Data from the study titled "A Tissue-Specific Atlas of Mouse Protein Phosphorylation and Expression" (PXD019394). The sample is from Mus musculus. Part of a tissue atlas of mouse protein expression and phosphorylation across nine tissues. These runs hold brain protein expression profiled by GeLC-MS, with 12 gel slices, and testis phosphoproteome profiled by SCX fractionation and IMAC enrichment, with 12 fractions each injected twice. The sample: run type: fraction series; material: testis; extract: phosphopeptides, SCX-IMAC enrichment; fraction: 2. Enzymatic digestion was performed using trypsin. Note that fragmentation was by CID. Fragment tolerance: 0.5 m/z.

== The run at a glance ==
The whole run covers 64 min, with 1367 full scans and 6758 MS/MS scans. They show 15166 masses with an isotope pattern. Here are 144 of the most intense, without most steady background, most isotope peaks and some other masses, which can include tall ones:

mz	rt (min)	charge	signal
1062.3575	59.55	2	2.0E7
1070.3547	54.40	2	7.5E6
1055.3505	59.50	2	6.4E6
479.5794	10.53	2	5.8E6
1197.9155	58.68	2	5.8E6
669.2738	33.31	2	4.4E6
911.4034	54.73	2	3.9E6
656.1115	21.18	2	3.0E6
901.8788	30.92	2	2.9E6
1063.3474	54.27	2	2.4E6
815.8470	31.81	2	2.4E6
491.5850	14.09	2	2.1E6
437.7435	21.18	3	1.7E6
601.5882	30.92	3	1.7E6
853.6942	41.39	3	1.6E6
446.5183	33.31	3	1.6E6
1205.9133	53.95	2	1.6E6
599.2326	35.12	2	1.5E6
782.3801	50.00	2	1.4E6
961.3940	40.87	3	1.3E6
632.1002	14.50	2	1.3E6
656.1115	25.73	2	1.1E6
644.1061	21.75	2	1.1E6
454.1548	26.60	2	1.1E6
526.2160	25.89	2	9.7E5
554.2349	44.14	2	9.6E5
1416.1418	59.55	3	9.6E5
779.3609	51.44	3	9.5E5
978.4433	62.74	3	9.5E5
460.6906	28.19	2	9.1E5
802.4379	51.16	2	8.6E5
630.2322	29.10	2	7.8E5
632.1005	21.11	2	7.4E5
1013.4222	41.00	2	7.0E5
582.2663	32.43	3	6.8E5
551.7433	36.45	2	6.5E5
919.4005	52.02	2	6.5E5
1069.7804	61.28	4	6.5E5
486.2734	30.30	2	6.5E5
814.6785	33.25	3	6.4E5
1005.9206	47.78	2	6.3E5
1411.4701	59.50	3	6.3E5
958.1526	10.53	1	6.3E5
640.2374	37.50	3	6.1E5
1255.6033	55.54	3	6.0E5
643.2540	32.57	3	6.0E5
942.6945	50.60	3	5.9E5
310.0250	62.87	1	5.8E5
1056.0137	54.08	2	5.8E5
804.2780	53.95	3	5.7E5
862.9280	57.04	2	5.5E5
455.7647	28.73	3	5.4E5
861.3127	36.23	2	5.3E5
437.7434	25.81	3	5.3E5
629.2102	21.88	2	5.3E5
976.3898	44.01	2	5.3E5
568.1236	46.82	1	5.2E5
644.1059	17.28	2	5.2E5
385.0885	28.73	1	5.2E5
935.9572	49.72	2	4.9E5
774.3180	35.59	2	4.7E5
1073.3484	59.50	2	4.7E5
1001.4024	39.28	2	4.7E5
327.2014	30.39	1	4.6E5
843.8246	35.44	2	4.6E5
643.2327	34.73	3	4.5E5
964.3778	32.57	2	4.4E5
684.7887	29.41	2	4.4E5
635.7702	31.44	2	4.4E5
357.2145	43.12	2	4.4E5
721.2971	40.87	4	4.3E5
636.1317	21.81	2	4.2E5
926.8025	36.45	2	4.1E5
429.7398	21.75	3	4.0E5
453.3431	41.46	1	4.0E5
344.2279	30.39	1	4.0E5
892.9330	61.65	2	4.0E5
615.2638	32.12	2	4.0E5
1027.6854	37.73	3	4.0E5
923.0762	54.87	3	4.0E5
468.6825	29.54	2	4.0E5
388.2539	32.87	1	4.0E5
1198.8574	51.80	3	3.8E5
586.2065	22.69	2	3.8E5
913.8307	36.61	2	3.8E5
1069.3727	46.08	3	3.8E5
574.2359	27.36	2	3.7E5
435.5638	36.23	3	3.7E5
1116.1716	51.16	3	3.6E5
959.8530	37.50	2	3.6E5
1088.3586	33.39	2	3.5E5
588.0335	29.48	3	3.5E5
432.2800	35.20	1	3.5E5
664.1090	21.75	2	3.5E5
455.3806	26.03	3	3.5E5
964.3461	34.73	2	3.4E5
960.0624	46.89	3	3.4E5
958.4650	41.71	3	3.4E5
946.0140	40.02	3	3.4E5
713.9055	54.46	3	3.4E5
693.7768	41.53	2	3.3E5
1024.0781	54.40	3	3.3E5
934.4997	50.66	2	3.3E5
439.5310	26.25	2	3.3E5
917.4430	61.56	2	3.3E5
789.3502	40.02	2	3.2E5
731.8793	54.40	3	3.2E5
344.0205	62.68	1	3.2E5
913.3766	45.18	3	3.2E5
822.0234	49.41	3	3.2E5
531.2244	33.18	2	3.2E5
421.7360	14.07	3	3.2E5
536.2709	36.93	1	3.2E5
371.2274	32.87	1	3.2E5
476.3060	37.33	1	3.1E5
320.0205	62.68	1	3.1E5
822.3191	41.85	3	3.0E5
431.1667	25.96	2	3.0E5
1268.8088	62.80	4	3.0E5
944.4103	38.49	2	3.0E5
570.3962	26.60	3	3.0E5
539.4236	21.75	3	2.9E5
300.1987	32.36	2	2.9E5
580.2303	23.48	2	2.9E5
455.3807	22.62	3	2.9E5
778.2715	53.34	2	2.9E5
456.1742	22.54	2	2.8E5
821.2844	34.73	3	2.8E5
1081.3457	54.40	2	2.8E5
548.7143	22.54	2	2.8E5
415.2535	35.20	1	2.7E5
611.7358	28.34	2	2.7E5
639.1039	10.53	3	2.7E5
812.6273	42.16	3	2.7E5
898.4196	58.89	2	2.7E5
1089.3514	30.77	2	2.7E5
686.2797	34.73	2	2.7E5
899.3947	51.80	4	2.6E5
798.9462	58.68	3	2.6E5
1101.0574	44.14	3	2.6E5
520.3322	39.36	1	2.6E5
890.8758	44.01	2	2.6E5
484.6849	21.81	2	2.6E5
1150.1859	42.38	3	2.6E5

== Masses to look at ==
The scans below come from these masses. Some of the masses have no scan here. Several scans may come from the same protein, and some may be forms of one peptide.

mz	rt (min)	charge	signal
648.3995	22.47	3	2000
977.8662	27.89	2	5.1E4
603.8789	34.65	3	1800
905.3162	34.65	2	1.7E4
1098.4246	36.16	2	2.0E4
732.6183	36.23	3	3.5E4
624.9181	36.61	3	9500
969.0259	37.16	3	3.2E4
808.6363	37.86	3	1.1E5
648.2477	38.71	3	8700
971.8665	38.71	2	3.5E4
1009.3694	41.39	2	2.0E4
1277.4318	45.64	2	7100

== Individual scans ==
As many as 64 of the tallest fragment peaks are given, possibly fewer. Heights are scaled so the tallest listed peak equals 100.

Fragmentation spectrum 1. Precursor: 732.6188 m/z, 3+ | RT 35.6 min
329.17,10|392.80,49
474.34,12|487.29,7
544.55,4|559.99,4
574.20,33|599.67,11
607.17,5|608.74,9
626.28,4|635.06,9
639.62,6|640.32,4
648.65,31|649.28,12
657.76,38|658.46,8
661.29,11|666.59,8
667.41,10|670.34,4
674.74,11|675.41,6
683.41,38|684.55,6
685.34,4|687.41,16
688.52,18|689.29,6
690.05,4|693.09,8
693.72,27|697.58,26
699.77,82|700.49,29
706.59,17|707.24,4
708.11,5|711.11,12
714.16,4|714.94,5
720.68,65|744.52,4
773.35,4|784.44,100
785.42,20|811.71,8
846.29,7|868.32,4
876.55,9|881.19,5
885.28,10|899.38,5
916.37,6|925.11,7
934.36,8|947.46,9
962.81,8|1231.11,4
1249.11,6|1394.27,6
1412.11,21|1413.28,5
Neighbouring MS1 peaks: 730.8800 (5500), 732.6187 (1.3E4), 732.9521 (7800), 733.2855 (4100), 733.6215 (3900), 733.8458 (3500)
Rank 1: SRS[Phospho]S[Phospho]SVGSS[Phospho]SSYPISSAGPR (speculative) / SRS[Phospho]S[Phospho]SVGS[Phospho]SSSYPISSAGPR (speculative) / SRS[Phospho]S[Phospho]SVGSSS[Phospho]SYPISSAGPR (speculative) / S[Phospho]RSS[Phospho]SVGSS[Phospho]SSYPISSAGPR (speculative)
Localization is not certain.
Source protein: Plectin (Plec, Q9QXS1), if the peptide is right
Fragment ions (best match): 784.44 = y8, 699.77 = p-H3PO4^3+, 392.80 = y8^2+, 657.76 = b12-H3PO4^2+, 574.20 = y6, 785.42 = y8 13C, 688.52 = y13^2+, 706.59 = b12^2+ or b13-H3PO4^2+, 687.41 = y7, 474.34 = y9^2+, 885.28 = b17-H3PO4^2+, 329.17 = y3, 947.46 = y9, 811.71 = b14^2+, 934.36 = b17^2+, 846.29 = b15-H2O^2+, 487.29 = y5, 670.34 = y7-NH3

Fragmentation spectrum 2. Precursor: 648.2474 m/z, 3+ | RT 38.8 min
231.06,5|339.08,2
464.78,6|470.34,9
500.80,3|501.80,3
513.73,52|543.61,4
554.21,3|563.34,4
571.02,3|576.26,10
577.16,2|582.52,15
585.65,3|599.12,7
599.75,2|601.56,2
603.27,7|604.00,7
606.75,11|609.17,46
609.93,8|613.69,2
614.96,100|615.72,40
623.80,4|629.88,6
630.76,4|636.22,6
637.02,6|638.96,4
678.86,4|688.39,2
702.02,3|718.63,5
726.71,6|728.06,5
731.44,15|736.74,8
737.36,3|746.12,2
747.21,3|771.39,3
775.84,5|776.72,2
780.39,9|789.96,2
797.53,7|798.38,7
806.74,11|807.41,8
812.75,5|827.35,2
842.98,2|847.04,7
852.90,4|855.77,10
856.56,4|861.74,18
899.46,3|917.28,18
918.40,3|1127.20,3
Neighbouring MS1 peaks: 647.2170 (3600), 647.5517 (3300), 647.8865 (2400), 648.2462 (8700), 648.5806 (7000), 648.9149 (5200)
Rank 1: GYYSPYSVS[Phospho]GSGSTAGS[Phospho]R (tentative) / GYYSPYSVSGSGS[Phospho]TAGS[Phospho]R (speculative) / GYYSPYSVSGS[Phospho]GSTAGS[Phospho]R (speculative) / GYYSPYSVS[Phospho]GSGS[Phospho]TAGSR (speculative)
Localization is not certain.
Source protein: Plectin (Plec, Q9QXS1), if the peptide is right
Fragment ions (best match): 614.96 = b11^2+, 513.73 = y10^2+, 861.74 = y16^2+, 917.28 = b8, 731.44 = b6, 606.75 = y12^2+, 780.39 = y15^2+, 470.34 = y4, 464.78 = y10-H3PO4^2+, 563.34 = y11^2+, 899.46 = b8-H2O, 918.40 = b8 13C

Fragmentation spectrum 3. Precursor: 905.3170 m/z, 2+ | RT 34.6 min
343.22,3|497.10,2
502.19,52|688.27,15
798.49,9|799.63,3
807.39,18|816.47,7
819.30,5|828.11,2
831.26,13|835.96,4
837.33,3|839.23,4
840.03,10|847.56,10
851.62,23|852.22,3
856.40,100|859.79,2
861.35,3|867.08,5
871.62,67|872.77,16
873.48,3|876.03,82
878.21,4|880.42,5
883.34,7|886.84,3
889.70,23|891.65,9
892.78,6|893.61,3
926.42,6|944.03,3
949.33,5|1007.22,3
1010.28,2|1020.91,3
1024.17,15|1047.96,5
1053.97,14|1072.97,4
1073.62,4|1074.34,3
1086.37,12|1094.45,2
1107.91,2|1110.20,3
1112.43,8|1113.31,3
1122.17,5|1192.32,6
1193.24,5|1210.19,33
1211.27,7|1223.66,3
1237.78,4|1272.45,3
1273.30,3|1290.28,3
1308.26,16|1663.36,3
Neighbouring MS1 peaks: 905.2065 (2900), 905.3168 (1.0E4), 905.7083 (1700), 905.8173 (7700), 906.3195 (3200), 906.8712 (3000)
Rank 1: TAS[Phospho]DS[Phospho]DEQQWPEEK (good) / T[Phospho]ASDS[Phospho]DEQQWPEEK (speculative) / T[Phospho]AS[Phospho]DSDEQQWPEEK (speculative)
Localization is not certain.
Source protein: Sister chromatid cohesion protein PDS5 homolog B (Pds5b, Q4VA53)
Fragment ions (best match): 856.40 = p-H3PO4^2+, 502.19 = y4, 1210.19 = b10-H3PO4, 1308.26 = b10, 688.27 = y5, 1024.17 = b9-H3PO4, 798.49 = y6-H2O, 816.47 = y6, 1211.27 = b10-H3PO4 13C, 926.42 = y7-H2O, 819.30 = y12^2+, 1122.17 = b9, 1073.62 = y8, 1290.28 = b10-H2O, 1663.36 = b13, 799.63 = y6-H2O 13C

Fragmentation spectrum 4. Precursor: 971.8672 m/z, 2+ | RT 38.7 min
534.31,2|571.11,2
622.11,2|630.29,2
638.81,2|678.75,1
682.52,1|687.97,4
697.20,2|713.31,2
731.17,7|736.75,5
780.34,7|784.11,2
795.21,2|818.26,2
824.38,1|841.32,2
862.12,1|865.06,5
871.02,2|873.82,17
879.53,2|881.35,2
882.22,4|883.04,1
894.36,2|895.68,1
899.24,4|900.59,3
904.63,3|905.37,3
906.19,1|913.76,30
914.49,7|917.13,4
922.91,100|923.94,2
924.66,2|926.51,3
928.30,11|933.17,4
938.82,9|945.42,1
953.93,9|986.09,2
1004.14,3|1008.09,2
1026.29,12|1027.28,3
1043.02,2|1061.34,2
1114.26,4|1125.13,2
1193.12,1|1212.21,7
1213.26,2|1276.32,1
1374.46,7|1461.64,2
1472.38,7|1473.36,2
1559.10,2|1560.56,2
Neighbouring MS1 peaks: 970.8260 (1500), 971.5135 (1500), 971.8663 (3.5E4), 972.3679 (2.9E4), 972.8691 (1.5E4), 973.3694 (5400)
Rank 1: GYYSPYSVSGSGS[Phospho]TAGS[Phospho]R (fair) / GYYSPYSVSGSGST[Phospho]AGS[Phospho]R (speculative) / GYYSPYSVSGS[Phospho]GSTAGS[Phospho]R (speculative) / GYYSPYSVSGSGS[Phospho]T[Phospho]AGSR (speculative)
Localization is not certain.
Source protein: Plectin (Plec, Q9QXS1)
Fragment ions (best match): 922.91 = p-H3PO4^2+, 1026.29 = y10, 928.30 = y10-H3PO4, 938.82 = y9, 780.34 = y15^2+, 1374.46 = y14-H3PO4, 731.17 = b6, 1472.38 = y14, 1212.21 = y12, 865.06 = y8-NH3, 736.75 = y14^2+, 1114.26 = y12-H3PO4, 882.22 = y8, 917.13 = b8, 899.24 = b8-H2O, 1004.14 = b9, 713.31 = b6-H2O, 784.11 = y8-H3PO4, 697.20 = y7-H3PO4, 1213.26 = y12 13C, 883.04 = y8 13C

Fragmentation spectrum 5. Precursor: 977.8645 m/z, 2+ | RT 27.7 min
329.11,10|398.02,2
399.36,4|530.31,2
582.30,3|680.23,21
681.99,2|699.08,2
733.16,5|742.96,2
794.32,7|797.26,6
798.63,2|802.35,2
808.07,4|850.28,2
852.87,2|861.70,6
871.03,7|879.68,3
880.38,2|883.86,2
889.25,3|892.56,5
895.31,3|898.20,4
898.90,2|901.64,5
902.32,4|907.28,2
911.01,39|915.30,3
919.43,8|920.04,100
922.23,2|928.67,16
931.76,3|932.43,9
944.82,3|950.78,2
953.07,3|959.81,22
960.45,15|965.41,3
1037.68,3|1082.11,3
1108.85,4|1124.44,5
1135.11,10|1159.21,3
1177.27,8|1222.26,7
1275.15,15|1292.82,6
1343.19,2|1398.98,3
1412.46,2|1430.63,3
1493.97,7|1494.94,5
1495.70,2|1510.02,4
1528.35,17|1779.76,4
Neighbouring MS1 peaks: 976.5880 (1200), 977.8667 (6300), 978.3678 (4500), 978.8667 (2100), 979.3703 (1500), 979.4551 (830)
Rank 1: METVSNASSS[Phospho]SNPSS[Phospho]PGR (tentative) / METVSNASSSS[Phospho]NPSS[Phospho]PGR (speculative) / METVSNASS[Phospho]SSNPSS[Phospho]PGR (speculative) / METVSNASSS[Phospho]SNPS[Phospho]SPGR (speculative)
Localization is not certain.
Source protein: Sister chromatid cohesion protein PDS5 homolog B (Pds5b, Q4VA53)
Fragment ions (best match): 680.23 = y6, 1528.35 = b15-H3PO4, 928.67 = p-H3PO4^2+, 1275.15 = b12 or y12-H2O, 1135.11 = y10, 329.11 = y3, 1177.27 = b12-H3PO4, 794.32 = y7, 1222.26 = y11, 797.26 = y15^2+, 733.16 = b7, 1124.44 = y11-H3PO4, 582.30 = y6-H3PO4, 889.25 = b9-H2O, 907.28 = b9, 530.31 = b5-H2O, 802.35 = b8-H2O, 398.02 = y4-H3PO4

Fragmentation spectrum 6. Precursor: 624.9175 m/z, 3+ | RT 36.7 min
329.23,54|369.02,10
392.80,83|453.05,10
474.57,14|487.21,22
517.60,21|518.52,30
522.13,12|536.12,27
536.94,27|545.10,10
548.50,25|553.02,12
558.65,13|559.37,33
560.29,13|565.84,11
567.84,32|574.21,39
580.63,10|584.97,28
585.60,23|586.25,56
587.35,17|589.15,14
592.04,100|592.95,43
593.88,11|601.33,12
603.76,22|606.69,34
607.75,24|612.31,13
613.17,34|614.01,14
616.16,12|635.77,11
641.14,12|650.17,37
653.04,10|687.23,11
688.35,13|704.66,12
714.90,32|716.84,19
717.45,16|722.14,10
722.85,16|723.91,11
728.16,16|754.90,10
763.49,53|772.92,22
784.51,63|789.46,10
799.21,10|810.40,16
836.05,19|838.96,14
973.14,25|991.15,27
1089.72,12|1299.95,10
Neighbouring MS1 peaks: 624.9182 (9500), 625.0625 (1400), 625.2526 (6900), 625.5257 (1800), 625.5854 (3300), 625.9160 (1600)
Rank 1: SS[Phospho]SVGSSS[Phospho]SYPISSAGPR (speculative) / SS[Phospho]SVGSS[Phospho]SSYPISSAGPR (speculative) / SSS[Phospho]VGSSS[Phospho]SYPISSAGPR (speculative) / S[Phospho]SSVGSS[Phospho]SSYPISSAGPR (speculative)
Localization is not certain.
Source protein: Plectin (Plec, Q9QXS1), if the peptide is right
Fragment ions (best match): 592.04 = p-H3PO4^3+, 392.80 = y8^2+, 784.51 = y8, 329.23 = y3, 574.21 = y6, 650.17 = b12^2+, 487.21 = y5 or b6-H3PO4, 772.92 = b15^2+, 716.84 = y14^2+, 474.57 = y9^2+, 688.35 = y13^2+ or b14-H3PO4^2+, 601.33 = y11^2+ or b12-H3PO4^2+, 687.23 = y7, 545.10 = b10^2+ or b11-H3PO4^2+

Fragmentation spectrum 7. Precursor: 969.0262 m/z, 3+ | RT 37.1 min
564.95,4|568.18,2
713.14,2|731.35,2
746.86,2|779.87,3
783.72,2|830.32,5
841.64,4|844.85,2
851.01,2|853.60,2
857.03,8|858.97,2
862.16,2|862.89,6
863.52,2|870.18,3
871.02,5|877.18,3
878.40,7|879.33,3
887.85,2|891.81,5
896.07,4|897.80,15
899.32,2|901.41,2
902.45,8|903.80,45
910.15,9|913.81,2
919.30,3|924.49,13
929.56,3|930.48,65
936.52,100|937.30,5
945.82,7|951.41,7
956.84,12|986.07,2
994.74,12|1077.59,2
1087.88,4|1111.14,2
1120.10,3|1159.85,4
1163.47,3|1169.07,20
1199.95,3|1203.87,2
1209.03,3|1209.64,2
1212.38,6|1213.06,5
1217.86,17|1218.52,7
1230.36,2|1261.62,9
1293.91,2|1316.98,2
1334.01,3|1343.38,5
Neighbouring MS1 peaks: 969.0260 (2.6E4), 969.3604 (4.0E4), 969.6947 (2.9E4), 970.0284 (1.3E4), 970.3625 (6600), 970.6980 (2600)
Rank 1: GYYSPYSVSGSGS[Phospho]TAGS[Phospho]RTGSRT[Phospho]GS[Phospho]R (speculative) / GYYSPYSVSGSGS[Phospho]T[Phospho]AGS[Phospho]RTGSRTGS[Phospho]R (speculative) / GYYSPYSVSGSGS[Phospho]T[Phospho]AGSRTGSRT[Phospho]GS[Phospho]R (speculative) / GYYSPYSVSGSGS[Phospho]TAGS[Phospho]RTGS[Phospho]RT[Phospho]GSR (speculative)
Localization is not certain.
Source protein: Plectin (Plec, Q9QXS1), if the peptide is right
Fragment ions (best match): 936.52 = p-H3PO4^3+, 1169.07 = y22-H3PO4^2+, 1217.86 = y22^2+, 994.74 = y18^2+, 1261.62 = y23^2+, 902.45 = y17-H3PO4^2+, 951.41 = y17^2+, 1087.88 = y20^2+, 1163.47 = b22^2+, 731.35 = b6, 851.01 = y14^2+, 1316.98 = b25-H3PO4^2+, 568.18 = b5

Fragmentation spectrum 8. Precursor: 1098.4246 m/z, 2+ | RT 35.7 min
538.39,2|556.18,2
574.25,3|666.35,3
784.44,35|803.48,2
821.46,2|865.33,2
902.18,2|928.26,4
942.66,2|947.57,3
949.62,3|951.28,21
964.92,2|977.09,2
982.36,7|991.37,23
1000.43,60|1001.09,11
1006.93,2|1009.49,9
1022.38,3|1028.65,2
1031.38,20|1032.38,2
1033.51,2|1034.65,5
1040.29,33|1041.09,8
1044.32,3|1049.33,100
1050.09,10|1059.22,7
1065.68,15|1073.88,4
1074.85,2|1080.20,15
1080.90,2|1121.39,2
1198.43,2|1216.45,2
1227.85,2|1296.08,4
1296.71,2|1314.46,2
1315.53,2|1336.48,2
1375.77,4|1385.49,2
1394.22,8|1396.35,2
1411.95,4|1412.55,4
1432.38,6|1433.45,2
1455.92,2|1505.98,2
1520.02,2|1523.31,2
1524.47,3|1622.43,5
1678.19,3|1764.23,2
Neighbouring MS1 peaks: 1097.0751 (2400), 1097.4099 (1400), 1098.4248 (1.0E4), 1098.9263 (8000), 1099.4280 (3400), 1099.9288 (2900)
Rank 1: S[Phospho]RSSS[Phospho]VGSS[Phospho]SSYPISSAGPR (speculative) / S[Phospho]RS[Phospho]SSVGS[Phospho]SSSYPISSAGPR (speculative) / S[Phospho]RSS[Phospho]SVGS[Phospho]SSSYPISSAGPR (speculative) / S[Phospho]RSSS[Phospho]VGS[Phospho]SSSYPISSAGPR (speculative)
Localization is not certain.
Source protein: Plectin (Plec, Q9QXS1), if the peptide is right
Fragment ions (best match): 1049.33 = p-H3PO4^2+, 784.44 = y8, 1394.22 = b12-H2O, 1034.65 = y10, 1622.43 = b14, 1375.77 = y13, 1412.55 = b12, 947.57 = y9, 574.25 = y6, 1524.47 = b14-H3PO4, 666.35 = b6-H3PO4, 1121.39 = y11, 1315.53 = b12-H3PO4 13C, 1314.46 = b12-H3PO4

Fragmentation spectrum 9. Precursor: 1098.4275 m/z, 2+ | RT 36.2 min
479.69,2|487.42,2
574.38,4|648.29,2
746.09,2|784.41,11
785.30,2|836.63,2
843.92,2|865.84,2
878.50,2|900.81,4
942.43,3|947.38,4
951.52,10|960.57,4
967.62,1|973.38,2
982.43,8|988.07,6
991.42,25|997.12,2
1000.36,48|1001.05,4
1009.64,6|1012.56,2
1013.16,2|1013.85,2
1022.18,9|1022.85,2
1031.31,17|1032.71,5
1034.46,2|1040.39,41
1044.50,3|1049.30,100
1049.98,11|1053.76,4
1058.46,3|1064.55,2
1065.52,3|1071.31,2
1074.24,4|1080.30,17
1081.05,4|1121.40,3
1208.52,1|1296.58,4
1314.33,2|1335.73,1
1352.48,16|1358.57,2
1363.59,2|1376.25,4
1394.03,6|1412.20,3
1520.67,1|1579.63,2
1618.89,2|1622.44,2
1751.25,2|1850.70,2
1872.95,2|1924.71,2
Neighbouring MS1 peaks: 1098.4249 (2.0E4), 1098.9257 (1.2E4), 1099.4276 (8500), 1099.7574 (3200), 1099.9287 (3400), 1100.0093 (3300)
Rank 1: S[Phospho]RSS[Phospho]S[Phospho]VGSSSSYPISSAGPR (speculative) / S[Phospho]RS[Phospho]SS[Phospho]VGSSSSYPISSAGPR (speculative) / S[Phospho]RS[Phospho]S[Phospho]SVGSSSSYPISSAGPR (speculative) / SRS[Phospho]S[Phospho]S[Phospho]VGSSSSYPISSAGPR (speculative)
Localization is not certain.
Source protein: Plectin (Plec, Q9QXS1)
Fragment ions (best match): 1049.30 = p-H3PO4^2+, 1352.48 = y14, 784.41 = y8, 988.07 = b8, 574.38 = y6, 947.38 = y9, 1121.40 = y11, 1412.20 = b12, 746.09 = b6-H3PO4, 1034.46 = y10, 785.30 = y8 13C, 648.29 = y13^2+, 843.92 = b6, 1314.33 = b12-H3PO4, 1622.44 = b14, 1520.67 = y16-H3PO4

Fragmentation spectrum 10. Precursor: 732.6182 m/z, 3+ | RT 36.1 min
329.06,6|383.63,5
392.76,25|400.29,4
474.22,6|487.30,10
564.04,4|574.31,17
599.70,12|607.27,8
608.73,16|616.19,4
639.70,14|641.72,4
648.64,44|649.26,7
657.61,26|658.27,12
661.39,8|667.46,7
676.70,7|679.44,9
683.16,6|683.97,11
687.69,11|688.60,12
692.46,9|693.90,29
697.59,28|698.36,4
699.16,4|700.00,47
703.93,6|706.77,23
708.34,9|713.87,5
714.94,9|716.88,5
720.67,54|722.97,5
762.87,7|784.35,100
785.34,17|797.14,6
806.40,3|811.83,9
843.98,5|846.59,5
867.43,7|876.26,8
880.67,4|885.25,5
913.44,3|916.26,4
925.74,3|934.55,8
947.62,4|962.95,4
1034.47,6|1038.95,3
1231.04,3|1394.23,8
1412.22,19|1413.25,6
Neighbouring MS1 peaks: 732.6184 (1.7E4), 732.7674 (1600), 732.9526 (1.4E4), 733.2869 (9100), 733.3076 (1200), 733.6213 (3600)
Rank 1: SRS[Phospho]S[Phospho]SVGSS[Phospho]SSYPISSAGPR (speculative) / SRS[Phospho]S[Phospho]SVGS[Phospho]SSSYPISSAGPR (speculative) / SRS[Phospho]S[Phospho]SVGSSS[Phospho]SYPISSAGPR (speculative) / S[Phospho]RSS[Phospho]SVGSS[Phospho]SSYPISSAGPR (speculative)
Localization is not certain.
Source protein: Plectin (Plec, Q9QXS1), if the peptide is right
Fragment ions (best match): 784.35 = y8, 700.00 = p-H3PO4^3+, 657.61 = b12-H3PO4^2+, 392.76 = y8^2+, 1412.22 = b12, 574.31 = y6, 785.34 = y8 13C, 639.70 = y13-H3PO4^2+, 688.60 = y13^2+, 487.30 = y5, 811.83 = b14^2+, 679.44 = y13-H2O^2+, 934.55 = b17^2+, 762.87 = b14-H3PO4^2+, 329.06 = y3, 1034.47 = y10, 474.22 = y9^2+, 1413.25 = b12 13C, 716.88 = y14^2+, 947.62 = y9, 400.29 = y4, 806.40 = b15-H3PO4^2+

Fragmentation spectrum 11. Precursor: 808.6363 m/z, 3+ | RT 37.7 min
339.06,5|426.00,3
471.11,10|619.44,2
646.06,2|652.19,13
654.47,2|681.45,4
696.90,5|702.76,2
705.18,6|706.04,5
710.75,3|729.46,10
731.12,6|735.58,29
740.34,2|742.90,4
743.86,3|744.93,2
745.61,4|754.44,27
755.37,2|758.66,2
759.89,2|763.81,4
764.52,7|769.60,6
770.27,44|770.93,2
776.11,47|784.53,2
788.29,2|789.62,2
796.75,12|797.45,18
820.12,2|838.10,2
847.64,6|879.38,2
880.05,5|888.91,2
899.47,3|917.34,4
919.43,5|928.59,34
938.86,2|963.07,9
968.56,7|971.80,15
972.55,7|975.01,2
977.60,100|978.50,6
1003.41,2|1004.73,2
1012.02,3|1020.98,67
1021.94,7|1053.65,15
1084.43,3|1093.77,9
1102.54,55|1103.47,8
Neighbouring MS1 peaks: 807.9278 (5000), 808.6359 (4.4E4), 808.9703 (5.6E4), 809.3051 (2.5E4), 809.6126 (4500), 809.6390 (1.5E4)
Rank 1: GYYSPYSVSGS[Phospho]GS[Phospho]TAGS[Phospho]RTGSR (speculative) / GYYSPYSVSGSGSTAGS[Phospho]RT[Phospho]GS[Phospho]R (speculative) / GYYSPYSVSGSGS[Phospho]TAGS[Phospho]RTGS[Phospho]R (speculative) / GYYSPYSVS[Phospho]GSGS[Phospho]TAGS[Phospho]RTGSR (speculative)
Localization is not certain.
Source protein: Plectin (Plec, Q9QXS1), if the peptide is right
Fragment ions (best match): 977.60 = y18^2+, 1020.98 = y19^2+, 1102.54 = y20^2+, 776.11 = p-H3PO4^3+, 928.59 = y17^2+ or y18-H3PO4^2+, 735.58 = y20^3+, 754.44 = y14^2+, 1053.65 = b19^2+ or y20-H3PO4^2+, 971.80 = y19-H3PO4^2+, 652.19 = y18^3+, 729.46 = y20-H2O^3+, 471.11 = b4, 1093.77 = y20-H2O^2+ or y20-NH3^2+, 731.12 = b6, 705.18 = y14-H3PO4^2+, 917.34 = b8, 763.81 = b15-H3PO4^2+, 710.75 = y13^2+

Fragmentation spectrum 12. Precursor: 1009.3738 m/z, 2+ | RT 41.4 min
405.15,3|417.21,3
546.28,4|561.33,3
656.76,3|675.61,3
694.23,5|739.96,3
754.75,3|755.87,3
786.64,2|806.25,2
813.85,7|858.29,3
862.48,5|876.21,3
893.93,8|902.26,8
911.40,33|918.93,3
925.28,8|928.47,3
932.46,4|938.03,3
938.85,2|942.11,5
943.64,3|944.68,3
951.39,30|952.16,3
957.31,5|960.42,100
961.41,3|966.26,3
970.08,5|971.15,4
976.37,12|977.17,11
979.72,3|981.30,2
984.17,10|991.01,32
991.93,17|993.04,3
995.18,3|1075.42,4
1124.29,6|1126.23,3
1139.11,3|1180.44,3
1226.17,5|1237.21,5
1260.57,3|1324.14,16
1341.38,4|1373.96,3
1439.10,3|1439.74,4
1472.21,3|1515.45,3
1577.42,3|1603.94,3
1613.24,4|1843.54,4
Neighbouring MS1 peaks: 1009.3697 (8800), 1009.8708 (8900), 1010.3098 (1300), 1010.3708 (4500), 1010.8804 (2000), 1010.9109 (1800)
Rank 1: FEQSSDSIS[Phospho]S[Phospho]DEEELR (firm)
Source protein: RUN domain-containing protein 3B (Rundc3b, Q6PDC0)
Fragment ions: 960.42 = p-H3PO4^2+, 1124.29 = y8, 694.23 = b6, 957.31 = y7, 1341.38 = y11-H3PO4, 546.28 = y4, 1843.54 = b15, 1515.45 = y13-H3PO4, 405.15 = b3, 417.21 = y3

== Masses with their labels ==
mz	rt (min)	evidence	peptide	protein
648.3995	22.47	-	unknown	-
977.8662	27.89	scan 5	METVSNASSS[Phospho]SNPSS[Phospho]PGR (site uncertain)	Pds5b
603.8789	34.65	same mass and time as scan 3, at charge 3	TAS[Phospho]DS[Phospho]DEQQWPEEK (site uncertain)	Pds5b
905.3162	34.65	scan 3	TAS[Phospho]DS[Phospho]DEQQWPEEK (site uncertain)	Pds5b
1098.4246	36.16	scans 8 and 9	S[Phospho]RSS[Phospho]S[Phospho]VGSSSSYPISSAGPR (site uncertain)	Plec
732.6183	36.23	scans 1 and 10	SRS[Phospho]S[Phospho]SVGSS[Phospho]SSYPISSAGPR (only a guess)	Plec, if the peptide is right
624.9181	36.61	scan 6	SS[Phospho]SVGSSS[Phospho]SYPISSAGPR (only a guess)	Plec, if the peptide is right
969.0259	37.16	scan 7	GYYSPYSVSGSGS[Phospho]TAGS[Phospho]RTGSRT[Phospho]GS[Phospho]R (only a guess)	Plec, if the peptide is right
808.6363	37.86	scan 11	GYYSPYSVSGS[Phospho]GS[Phospho]TAGS[Phospho]RTGSR (only a guess)	Plec, if the peptide is right
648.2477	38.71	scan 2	GYYSPYSVS[Phospho]GSGSTAGS[Phospho]R (only a guess)	Plec, if the peptide is right
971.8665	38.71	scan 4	GYYSPYSVSGSGS[Phospho]TAGS[Phospho]R (site uncertain)	Plec
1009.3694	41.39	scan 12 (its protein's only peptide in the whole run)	FEQSSDSIS[Phospho]S[Phospho]DEEELR	Rundc3b (rests on one peptide)
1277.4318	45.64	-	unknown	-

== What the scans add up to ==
- Scans 3 and 5: 2 peptides of Sister chromatid cohesion protein PDS5 homolog B (Pds5b, Q4VA53). These scans cover residues 1152-1169 and 1253-1266 of its 1446 residues.
- Scans 4 and 9: 2 peptides of Plectin (Plec, Q9QXS1). These scans cover residues 4389-4408 and 4617-4634 of its 4691 residues. Scans 1, 2, 6, 7, 8, 10 and 11 may belong here too.